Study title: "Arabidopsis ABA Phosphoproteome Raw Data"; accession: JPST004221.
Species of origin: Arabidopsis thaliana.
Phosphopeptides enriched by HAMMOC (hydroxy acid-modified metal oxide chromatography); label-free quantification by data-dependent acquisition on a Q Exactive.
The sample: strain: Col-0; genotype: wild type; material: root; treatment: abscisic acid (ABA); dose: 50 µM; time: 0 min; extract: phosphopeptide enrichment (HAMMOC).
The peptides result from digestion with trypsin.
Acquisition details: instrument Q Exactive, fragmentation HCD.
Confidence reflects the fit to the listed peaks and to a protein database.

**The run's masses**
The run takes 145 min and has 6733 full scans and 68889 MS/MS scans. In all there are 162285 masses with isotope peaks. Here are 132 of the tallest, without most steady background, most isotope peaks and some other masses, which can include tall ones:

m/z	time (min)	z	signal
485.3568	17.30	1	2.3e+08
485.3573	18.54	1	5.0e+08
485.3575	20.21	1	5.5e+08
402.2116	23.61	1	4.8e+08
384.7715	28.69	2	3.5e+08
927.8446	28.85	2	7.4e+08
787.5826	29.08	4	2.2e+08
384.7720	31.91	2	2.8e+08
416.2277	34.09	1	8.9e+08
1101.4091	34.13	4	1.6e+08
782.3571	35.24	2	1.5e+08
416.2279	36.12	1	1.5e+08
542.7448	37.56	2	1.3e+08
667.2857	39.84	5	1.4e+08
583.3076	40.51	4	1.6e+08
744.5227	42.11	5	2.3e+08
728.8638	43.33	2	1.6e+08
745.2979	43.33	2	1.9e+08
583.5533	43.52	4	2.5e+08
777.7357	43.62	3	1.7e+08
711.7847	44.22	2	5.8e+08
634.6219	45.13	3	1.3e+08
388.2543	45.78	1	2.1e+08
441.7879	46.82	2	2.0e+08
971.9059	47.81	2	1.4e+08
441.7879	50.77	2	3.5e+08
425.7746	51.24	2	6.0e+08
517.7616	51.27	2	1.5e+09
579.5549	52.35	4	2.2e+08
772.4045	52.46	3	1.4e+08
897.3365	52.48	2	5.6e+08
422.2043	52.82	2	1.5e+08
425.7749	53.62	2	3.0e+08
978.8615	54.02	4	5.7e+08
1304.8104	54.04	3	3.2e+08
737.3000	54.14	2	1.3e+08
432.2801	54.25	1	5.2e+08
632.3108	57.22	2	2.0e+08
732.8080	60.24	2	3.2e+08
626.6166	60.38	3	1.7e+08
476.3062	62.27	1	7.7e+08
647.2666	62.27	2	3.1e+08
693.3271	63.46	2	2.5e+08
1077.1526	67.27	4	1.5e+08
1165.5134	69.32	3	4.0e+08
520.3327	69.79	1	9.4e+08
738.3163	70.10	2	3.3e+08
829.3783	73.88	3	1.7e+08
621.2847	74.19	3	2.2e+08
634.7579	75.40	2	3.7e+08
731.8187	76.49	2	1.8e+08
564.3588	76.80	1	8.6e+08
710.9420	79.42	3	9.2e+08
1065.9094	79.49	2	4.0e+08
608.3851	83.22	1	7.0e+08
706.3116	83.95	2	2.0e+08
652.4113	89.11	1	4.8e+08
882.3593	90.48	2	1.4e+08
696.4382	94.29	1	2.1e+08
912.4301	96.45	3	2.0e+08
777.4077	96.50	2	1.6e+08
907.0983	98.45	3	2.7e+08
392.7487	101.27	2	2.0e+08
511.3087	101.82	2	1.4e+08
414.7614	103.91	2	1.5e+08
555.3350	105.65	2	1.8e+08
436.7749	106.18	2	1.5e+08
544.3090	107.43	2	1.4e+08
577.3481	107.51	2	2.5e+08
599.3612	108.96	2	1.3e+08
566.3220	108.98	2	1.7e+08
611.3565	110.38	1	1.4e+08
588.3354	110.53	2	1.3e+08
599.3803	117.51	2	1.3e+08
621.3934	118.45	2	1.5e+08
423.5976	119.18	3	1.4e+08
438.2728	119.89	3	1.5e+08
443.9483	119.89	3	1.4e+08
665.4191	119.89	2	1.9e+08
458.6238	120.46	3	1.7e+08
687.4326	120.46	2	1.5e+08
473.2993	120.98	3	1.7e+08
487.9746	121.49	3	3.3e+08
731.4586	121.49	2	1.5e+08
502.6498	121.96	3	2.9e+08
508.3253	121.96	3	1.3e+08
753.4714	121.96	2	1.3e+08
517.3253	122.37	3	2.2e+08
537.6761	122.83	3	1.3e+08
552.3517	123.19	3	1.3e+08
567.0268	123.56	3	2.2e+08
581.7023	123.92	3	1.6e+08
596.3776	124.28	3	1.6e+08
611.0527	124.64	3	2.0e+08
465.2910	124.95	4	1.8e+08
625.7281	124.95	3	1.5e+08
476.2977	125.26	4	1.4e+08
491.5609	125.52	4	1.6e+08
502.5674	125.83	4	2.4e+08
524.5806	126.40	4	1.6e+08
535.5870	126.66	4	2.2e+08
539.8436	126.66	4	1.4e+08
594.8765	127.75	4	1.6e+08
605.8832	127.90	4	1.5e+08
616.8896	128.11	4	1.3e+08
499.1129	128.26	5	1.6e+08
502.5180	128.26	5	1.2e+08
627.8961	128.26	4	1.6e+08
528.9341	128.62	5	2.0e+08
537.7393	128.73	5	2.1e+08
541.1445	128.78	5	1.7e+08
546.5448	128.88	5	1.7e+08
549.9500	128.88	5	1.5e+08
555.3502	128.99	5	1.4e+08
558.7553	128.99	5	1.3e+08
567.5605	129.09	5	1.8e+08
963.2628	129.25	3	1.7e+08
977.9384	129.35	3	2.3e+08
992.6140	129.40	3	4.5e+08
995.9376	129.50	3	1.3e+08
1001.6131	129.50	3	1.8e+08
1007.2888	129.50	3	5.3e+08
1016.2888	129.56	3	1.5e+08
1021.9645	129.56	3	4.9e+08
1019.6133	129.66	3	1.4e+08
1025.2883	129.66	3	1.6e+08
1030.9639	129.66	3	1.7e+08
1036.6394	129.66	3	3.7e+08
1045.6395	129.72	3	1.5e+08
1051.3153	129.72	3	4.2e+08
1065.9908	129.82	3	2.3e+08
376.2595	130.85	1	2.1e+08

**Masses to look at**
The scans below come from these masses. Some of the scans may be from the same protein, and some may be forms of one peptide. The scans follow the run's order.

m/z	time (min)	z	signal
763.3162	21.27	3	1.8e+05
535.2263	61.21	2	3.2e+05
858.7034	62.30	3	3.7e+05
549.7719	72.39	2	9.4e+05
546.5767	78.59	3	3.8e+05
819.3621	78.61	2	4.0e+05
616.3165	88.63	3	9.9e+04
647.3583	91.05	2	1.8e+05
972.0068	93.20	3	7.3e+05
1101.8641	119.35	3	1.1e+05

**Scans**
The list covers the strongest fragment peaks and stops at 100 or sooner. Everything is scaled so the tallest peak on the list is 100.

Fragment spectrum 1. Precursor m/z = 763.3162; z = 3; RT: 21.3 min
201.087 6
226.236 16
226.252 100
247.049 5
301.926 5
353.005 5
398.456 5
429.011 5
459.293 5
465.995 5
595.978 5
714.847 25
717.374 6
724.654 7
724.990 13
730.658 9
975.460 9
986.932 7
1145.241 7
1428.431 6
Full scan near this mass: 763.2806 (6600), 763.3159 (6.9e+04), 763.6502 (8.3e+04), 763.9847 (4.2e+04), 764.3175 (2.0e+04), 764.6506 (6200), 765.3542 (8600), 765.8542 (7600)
Fragment ions: y4 (459.293), y6 (717.374), y8 (975.460), b2 (201.087), prec-H3PO4 3+ (730.658)
Match: AETT[Phospho]EKEEEGEEEEESKPK (prob. 30%); else AET[Phospho]TEKEEEGEEEEESKPK (prob. 30%)

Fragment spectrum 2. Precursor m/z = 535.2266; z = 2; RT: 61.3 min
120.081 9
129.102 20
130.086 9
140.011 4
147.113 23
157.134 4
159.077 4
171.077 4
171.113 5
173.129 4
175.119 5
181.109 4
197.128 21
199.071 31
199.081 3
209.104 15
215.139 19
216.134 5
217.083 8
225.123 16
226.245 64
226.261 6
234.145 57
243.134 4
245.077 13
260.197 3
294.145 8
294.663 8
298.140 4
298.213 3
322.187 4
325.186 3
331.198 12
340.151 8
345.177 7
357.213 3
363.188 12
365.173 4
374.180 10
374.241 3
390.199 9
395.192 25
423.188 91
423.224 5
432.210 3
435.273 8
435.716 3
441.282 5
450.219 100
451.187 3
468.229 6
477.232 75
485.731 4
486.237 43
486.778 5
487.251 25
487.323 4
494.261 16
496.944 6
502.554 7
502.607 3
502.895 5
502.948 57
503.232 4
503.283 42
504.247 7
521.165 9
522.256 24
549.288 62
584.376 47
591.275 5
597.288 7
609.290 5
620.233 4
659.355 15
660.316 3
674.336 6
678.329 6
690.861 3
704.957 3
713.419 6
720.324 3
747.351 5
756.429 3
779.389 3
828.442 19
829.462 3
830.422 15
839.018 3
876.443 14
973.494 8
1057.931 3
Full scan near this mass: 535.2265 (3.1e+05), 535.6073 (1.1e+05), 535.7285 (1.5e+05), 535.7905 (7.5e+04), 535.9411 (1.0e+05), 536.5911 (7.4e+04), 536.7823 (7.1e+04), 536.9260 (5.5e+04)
Fragment ions: y1 (147.113), y2 (234.145), y3 (363.188), y4 (450.219), y5 (549.288), y6 (678.329), b2 (225.123), b4 (521.165), b5 (620.233), y1-H2O (129.102), y1-NH3 (130.086), y2-H2O (216.134), y3-H2O (345.177), y4-H2O (432.210), y6-H2O (660.316), y7-H3PO4 (747.351), y7-H3PO4 2+ (374.180), b3-H3PO4 (294.145), b4-H3PO4 (423.188), b5-H3PO4 (522.256), b6-H3PO4 (609.290), a2 (197.128), prec-H3PO4 2+ (486.237), int SE-H2O (199.071), int SE (217.083)
Match: [Gln->pyro-Glu]-QLS[Phospho]EVSESK (prob. 99%)
Looks chimeric with: ELDEPLNLK [z=2] - b2 (243.134), y2 (260.197), y3 (374.241), y4 (487.323), y5 (584.376), y6 (713.419), y7 (828.442)

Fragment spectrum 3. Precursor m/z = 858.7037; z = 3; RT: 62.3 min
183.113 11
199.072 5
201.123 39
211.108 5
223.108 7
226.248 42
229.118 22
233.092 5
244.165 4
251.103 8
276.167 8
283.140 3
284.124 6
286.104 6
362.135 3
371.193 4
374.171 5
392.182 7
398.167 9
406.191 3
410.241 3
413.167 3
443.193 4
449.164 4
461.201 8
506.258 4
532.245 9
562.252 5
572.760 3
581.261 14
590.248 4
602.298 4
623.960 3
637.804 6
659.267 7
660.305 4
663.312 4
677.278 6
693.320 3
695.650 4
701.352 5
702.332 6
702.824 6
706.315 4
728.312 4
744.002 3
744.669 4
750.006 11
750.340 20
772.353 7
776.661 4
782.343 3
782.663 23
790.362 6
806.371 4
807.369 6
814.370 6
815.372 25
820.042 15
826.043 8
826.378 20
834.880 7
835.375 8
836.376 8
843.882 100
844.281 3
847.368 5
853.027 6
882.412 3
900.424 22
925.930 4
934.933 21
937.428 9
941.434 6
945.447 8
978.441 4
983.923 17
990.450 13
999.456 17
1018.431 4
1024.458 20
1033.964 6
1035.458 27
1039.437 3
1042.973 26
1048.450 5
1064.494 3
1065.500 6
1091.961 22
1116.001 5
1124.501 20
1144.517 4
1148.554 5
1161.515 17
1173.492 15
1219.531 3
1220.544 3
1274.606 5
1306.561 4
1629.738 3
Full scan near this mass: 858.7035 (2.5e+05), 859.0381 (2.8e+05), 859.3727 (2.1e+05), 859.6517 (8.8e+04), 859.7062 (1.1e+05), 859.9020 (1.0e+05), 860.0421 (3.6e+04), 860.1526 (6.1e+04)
Fragment ions: y2 (276.167), y4 (506.258), y7 (836.376), y8 (937.428), y9 (1024.458), y10 (1161.515), y10 2+ (581.261), y11 (1274.606), y11 2+ (637.804), y14 (1629.738), y14 2+ (815.372), y15 2+ (843.882), y16 2+ (900.424), y17 2+ (983.923), y18 2+ (1048.450), y19 2+ (1091.961), y19 3+ (728.312), y20 2+ (1173.492), y20 3+ (782.663), b2 (229.118), b3 (392.182), y12-H2O 2+ (693.320), y14-H2O 2+ (806.371), y15-H2O 2+ (834.880), y15-NH3 2+ (835.375), y17-H3PO4 2+ (934.933), y18-H3PO4 2+ (999.456), y18-H2O 2+ (1039.437), y19-H3PO4 2+ (1042.973), y20-H3PO4 2+ (1124.501), b2-H2O (211.108), b3-H2O (374.171), b4-H2O (461.201), b5-H2O (590.248), b6-H3PO4 (677.278), b7-H3PO4 (790.362), a2 (201.123), prec-H3PO4 3+ (826.043), prec-NH3 3+ (853.027), int YS-CO (223.108), int YS-H2O (233.092), int YS (251.103), int GPE (284.124), int GPEE (413.167), prec-H3PO4 3+ iso1 (826.378)
Match: EVYSES[Phospho]IGPEEIHSTSNETETR (prob. 99%)

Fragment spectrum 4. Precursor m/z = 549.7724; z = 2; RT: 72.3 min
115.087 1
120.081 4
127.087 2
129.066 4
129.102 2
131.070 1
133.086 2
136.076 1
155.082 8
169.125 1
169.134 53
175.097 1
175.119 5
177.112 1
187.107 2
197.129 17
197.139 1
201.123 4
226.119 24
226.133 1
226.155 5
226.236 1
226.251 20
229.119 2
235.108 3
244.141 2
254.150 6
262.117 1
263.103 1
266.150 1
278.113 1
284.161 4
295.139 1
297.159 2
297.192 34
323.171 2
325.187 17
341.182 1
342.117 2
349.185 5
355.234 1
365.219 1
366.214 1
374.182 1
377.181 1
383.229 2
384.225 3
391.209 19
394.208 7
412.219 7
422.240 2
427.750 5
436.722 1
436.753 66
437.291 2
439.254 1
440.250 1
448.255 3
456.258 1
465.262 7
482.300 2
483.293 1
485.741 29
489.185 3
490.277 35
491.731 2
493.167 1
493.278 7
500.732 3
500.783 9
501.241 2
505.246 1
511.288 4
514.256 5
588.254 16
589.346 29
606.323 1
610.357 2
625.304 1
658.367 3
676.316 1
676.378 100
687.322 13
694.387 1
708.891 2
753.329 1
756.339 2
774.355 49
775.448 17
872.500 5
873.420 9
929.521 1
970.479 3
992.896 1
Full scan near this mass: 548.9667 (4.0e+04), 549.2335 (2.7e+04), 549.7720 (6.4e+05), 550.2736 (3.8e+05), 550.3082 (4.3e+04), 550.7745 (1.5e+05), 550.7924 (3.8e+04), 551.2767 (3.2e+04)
Fragment ions: y1 (175.119), y2 (342.117), y3 (489.185), y4 (588.254), y5 (687.322), y6 (774.355), y7 (873.420), y8 (970.479), y8 2+ (485.741), y9 2+ (514.256), b2 (129.066), b3 (226.119), b4 (325.187), b5 (412.219), b6 (511.288), b7 (610.357), y2-H3PO4 (244.141), y3-H3PO4 (391.209), y4-H3PO4 (490.277), y5-H3PO4 (589.346), y6-H3PO4 (676.378), y6-H2O (756.339), y7-H3PO4 (775.448), y8-H3PO4 (872.500), y8-H3PO4 2+ (436.753), y9-H3PO4 (929.521), y9-H3PO4 2+ (465.262), y9-H2O 2+ (505.246), b5-H2O (394.208), b6-H2O (493.278), a4 (297.192), a5 (384.225), a6 (483.293), prec-H3PO4 2+ (500.783), int GP-CO (127.087), int GP (155.082), int PV-CO (169.134), int VS (187.107), int PV (197.129), int GPV (254.150), int PVS-H2O (266.150), int PVS (284.161), int GPVS (341.182), int PVSV (383.229), int PVSVV (482.300), imm F (120.081)
Match: AGPVSVVFS[Phospho]R (prob. 99%)

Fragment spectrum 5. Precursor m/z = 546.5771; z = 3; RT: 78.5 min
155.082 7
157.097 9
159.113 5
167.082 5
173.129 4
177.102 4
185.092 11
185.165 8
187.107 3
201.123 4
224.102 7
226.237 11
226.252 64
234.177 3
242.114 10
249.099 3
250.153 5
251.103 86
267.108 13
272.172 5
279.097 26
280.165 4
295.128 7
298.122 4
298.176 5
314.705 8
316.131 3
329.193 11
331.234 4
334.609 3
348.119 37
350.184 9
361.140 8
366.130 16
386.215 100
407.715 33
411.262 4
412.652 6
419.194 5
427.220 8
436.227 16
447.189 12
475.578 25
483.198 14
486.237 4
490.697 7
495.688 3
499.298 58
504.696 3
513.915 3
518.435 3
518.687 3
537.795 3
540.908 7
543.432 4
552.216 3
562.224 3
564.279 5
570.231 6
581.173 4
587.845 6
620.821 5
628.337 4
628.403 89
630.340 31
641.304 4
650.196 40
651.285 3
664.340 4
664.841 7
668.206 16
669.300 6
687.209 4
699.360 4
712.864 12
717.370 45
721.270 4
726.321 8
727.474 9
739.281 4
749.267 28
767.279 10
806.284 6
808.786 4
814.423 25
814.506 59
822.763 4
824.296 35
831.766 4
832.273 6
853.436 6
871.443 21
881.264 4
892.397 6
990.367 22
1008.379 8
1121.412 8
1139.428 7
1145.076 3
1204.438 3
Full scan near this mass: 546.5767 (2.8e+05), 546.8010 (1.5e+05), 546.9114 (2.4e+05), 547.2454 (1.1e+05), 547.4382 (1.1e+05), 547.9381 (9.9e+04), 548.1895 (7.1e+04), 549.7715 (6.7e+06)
Fragment ions: y2 (272.172), y3 (329.193), y4 (386.215), y5 (499.298), y5 2+ (250.153), y6 (630.340), y7 (717.370), y8 (814.423), y8 2+ (407.715), y9 (871.443), y9 2+ (436.227), b2 (267.108), b4 (581.173), b5 (668.206), b5 2+ (334.609), b6 (767.279), b7 (824.296), b7 2+ (412.652), b9 (1008.379), b9 2+ (504.696), b10 (1139.428), y7-H2O (699.360), y7-H2O 2+ (350.184), y9-H2O (853.436), y9-H2O 2+ (427.220), b2-H2O (249.099), b4-H3PO4 (483.198), b5-H3PO4 (570.231), b5-H2O (650.196), b6-H3PO4 (669.300), b6-H2O (749.267), b7-H3PO4 (726.321), b7-H2O (806.284), b9-H2O (990.367), b9-H2O 2+ (495.688), b10-H2O (1121.412), a6 (739.281), prec-H3PO4 3+ (513.915), int GP (155.082), int VG (157.097), int SV-CO (159.113), int PS-H2O (167.082), int PS (185.092), int SV (187.107), int GPS-H2O (224.102), int GPS (242.114), int PSM-H2O (298.122), int PSM (316.131), int PSMLG (486.237)
Match: HES[Phospho]FSVGPSMLGGPR (prob. 99%)

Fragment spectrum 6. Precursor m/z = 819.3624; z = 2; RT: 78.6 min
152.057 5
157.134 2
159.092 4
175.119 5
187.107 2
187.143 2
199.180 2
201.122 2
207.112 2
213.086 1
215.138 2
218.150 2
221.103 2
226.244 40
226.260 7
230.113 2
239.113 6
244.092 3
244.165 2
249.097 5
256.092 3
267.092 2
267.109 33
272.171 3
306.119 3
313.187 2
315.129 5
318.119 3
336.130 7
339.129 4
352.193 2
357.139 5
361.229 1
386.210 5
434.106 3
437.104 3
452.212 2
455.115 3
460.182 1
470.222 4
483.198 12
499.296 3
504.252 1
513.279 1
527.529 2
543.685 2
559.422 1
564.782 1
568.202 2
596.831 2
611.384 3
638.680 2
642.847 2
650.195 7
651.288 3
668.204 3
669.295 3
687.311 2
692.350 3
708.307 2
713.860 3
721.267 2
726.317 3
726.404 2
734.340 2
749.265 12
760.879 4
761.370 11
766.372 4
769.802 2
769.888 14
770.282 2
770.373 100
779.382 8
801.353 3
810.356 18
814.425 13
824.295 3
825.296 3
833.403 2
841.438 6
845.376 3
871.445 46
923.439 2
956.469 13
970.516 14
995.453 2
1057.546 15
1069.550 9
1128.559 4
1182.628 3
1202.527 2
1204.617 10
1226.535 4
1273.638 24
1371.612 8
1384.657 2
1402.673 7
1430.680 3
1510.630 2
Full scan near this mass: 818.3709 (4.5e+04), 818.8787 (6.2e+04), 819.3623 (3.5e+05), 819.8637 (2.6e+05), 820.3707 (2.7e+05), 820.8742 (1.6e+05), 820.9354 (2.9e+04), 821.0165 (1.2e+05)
Same neutral mass as scan 5, in a different charge state and at about the same time. Shared peaks include that scan's b2, b5, b7, y2, y4, y5, y8 and y9.
Fragment ions: y1 (175.119), y2 (272.171), y4 (386.210), y5 (499.296), y8 (814.425), y9 (871.445), y10 (970.516), y11 (1057.546), y12 (1204.617), y13 (1371.612), b2 (267.109), b3 (434.106), b5 (668.204), b7 (824.295), y13-H3PO4 (1273.638), y14-H3PO4 (1402.673), b2-H2O (249.097), b3-H3PO4 (336.130), b4-H3PO4 (483.198), b5-H2O (650.195), b6-H3PO4 (669.295), b6-H2O (749.265), b7-H3PO4 (726.317), a2 (239.113), prec-H3PO4 2+ (770.373), prec-H2O 2+ (810.356), int SV (187.107), b7 iso1 (825.296)
Match: HES[Phospho]FSVGPSMLGGPR (prob. 99%)

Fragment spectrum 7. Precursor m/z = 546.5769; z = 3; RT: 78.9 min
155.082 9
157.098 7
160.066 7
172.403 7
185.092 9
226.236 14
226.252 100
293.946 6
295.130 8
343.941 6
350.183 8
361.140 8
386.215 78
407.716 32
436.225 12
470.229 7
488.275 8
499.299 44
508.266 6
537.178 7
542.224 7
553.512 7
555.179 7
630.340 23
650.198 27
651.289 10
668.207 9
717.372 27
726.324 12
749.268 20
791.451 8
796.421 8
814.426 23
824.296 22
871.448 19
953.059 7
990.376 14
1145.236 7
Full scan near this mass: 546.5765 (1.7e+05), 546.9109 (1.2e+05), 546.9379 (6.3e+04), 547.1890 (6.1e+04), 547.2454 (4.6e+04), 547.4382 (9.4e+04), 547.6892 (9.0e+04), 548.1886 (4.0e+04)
The same precursor as scan 5 and at about the same time. The peaks in common include that scan's y4, y5, y6, y7, y8, y8 2+, y9 and y9 2+.
Fragment ions: y4 (386.215), y5 (499.299), y6 (630.340), y7 (717.372), y8 (814.426), y8 2+ (407.716), y9 (871.448), y9 2+ (436.225), b5 (668.207), b7 (824.296), y7-H2O 2+ (350.183), y8-H2O (796.421), b5-H2O (650.198), b6-H2O (749.268), b7-H3PO4 (726.324), b9-H2O (990.376), int GP (155.082), int VG (157.098), int PS (185.092)
Match: HES[Phospho]FSVGPSMLGGPR (prob. 95%)

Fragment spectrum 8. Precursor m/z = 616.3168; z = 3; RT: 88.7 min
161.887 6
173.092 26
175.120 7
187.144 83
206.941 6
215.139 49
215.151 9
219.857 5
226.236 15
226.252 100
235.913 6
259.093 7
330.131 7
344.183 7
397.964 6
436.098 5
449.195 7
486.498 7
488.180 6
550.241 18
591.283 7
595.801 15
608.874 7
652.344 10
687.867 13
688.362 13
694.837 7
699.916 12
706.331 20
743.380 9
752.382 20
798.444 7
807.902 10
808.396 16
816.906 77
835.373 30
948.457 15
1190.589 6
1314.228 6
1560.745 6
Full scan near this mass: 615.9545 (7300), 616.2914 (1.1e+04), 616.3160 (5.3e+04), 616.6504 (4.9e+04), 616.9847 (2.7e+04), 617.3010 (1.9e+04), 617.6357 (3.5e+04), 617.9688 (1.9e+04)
Fragment ions: y1 (175.120), y3 (449.195), y4 (550.241), y6 (706.331), y7 (835.373), y8 (948.457), y10 (1190.589), y10 2+ (595.801), y11 2+ (652.344), y12 2+ (687.867), y13 2+ (752.382), y14 2+ (816.906), b2 (215.139), b3 (344.183), y13-H2O 2+ (743.380), y14-H2O 2+ (807.902), y14-NH3 2+ (808.396), a2 (187.144), int EE (259.093), int EEA (330.131), y12 2+ iso1 (688.362)
Match: TLEEALNKLEGVTC[Carbamidomethyl]NR (prob. 99%)

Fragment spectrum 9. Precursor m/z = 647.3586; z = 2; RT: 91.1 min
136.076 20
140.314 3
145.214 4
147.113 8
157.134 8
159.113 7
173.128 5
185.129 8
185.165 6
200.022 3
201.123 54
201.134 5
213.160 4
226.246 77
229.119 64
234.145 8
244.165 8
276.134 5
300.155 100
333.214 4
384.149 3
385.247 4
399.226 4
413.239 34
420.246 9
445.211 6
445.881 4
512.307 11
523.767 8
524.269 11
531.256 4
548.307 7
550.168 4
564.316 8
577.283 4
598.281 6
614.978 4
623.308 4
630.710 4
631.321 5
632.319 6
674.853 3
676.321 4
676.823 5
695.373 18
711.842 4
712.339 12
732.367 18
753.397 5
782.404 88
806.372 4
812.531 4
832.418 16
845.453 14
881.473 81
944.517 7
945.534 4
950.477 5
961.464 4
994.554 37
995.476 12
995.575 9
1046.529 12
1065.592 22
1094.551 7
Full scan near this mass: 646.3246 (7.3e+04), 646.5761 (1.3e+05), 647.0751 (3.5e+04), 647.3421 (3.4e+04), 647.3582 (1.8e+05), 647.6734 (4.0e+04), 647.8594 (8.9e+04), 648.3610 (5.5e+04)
Fragment ions: y1 (147.113), y2 (234.145), y3 (333.214), y4 (420.246), y5 (548.307), y6 (695.373), y7 (782.404), y8 (881.473), y9 (994.554), y10 (1065.592), b2 (229.119), b3 (300.155), b4 (413.239), b5 (512.307), a2 (201.123), a4 (385.247), int LA-CO (157.134), int LA (185.129), int LV-CO (185.165), int LV (213.160), int FQ (276.134)
Match: DLALVSFQSVSK (prob. 99%)

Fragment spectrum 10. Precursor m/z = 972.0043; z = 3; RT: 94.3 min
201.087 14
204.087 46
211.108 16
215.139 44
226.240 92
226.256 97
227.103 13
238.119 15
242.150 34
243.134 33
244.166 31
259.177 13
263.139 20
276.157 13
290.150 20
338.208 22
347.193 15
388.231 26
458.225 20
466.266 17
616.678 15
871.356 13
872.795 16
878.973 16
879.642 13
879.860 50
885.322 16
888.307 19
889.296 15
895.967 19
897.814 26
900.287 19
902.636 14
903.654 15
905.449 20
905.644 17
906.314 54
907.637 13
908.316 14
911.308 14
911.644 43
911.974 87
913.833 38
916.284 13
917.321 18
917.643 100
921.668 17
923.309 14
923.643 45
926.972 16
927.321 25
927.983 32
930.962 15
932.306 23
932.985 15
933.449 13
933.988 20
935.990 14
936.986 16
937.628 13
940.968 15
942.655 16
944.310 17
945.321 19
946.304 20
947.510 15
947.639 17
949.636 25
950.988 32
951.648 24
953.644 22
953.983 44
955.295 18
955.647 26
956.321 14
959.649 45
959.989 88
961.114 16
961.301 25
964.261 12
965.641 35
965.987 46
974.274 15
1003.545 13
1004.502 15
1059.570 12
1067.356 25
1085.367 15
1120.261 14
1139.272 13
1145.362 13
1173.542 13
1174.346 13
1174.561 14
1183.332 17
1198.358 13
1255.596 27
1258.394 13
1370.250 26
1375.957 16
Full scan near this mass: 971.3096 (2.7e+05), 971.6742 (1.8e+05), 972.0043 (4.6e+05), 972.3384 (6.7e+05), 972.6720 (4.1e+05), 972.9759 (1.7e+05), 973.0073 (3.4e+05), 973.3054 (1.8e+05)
Fragment ions: -
Match: no confident match

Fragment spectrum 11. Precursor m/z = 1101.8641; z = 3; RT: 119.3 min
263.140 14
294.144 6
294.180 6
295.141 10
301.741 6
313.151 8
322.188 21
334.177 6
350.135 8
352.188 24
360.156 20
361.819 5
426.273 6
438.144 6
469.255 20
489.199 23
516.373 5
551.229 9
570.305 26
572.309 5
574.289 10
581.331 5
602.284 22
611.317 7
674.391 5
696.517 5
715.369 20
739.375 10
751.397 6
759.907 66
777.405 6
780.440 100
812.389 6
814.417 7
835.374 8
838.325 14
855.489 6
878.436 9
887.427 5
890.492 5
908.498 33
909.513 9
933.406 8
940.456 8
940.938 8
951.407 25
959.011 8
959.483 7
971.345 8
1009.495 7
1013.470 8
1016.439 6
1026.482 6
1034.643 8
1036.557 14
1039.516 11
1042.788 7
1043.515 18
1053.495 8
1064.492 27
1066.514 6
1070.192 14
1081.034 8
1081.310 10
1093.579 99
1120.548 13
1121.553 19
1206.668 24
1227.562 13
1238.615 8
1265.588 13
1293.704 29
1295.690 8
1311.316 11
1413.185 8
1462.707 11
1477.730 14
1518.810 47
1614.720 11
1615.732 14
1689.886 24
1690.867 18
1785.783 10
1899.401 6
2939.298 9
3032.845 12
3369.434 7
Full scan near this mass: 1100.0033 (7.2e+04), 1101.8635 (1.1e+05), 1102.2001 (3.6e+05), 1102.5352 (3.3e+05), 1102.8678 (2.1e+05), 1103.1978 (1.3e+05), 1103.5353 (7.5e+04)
Fragment ions: y2 (322.188), y3 (469.255), y4 (570.305), y6 (780.440), y7 (908.498), y8 (1036.557), y9 (1093.579), y10 (1206.668), y11 (1293.704), y13 (1518.810), y13 2+ (759.907), y15 (1689.886), y17 2+ (959.011), y19 2+ (1120.548), y25 2+ (1477.730), b3 (350.135), b7 (838.325), b8 (951.407), b9 (1064.492), b10 (1227.562), b13 (1614.720), b15 (1785.783), y7-H2O (890.492), y13-NH3 2+ (751.397), b8-H2O (933.406), int PQS-H2O (295.141), int PQS (313.151), int PFD (360.156), int YC[Carbamidomethyl]N (438.144), int PFDE (489.199), int IYC[Carbamidomethyl]N (551.229), int PFDEI (602.284), int PQSLGQ (611.317), int PFDEII (715.369), b13 iso1 (1615.732)
Match: DAYPFDEIIYC[Carbamidomethyl]NIGNPQSLGQQPITFFR (prob. 99%)

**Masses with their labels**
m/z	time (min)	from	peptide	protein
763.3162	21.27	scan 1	AETT[Phospho]EKEEEGEEEEESKPK (only a guess)	Uncharacterized protein (A0A178UIN7), if the peptide is right
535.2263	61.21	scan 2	[Gln->pyro-Glu]-QLS[Phospho]EVSESK	Uncharacterized protein (A0A178UIN7)
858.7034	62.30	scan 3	EVYSES[Phospho]IGPEEIHSTSNETETR	Uncharacterized protein (A0A178UIN7)
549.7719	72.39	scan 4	AGPVSVVFS[Phospho]R	Uncharacterized protein (A0A178UIN7)
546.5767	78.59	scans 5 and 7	HES[Phospho]FSVGPSMLGGPR	Uncharacterized protein (A0A178UIN7)
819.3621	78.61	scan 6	HES[Phospho]FSVGPSMLGGPR	Uncharacterized protein (A0A178UIN7)
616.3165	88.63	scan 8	TLEEALNKLEGVTC[Carbamidomethyl]NR	ALAAT1
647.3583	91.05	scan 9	DLALVSFQSVSK	ALAAT1
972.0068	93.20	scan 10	unassigned	-
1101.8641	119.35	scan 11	DAYPFDEIIYC[Carbamidomethyl]NIGNPQSLGQQPITFFR	ALAAT1

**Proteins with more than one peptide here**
- Scans 2, 3, 4, 5, 6 and 7: 4 peptides of Uncharacterized protein (AXX17_At5g17630, A0A178UIN7). These scans cover residues 493-507, 533-541, 800-821 and 996-1005 of its 1350 residues. Scan 1 may belong here too.
- Scans 8, 9 and 11: 3 peptides of Alanine aminotransferase 1, mitochondrial (ALAAT1, F4I7I0). These scans cover residues 102-129, 349-360 and 438-453 of its 543 residues.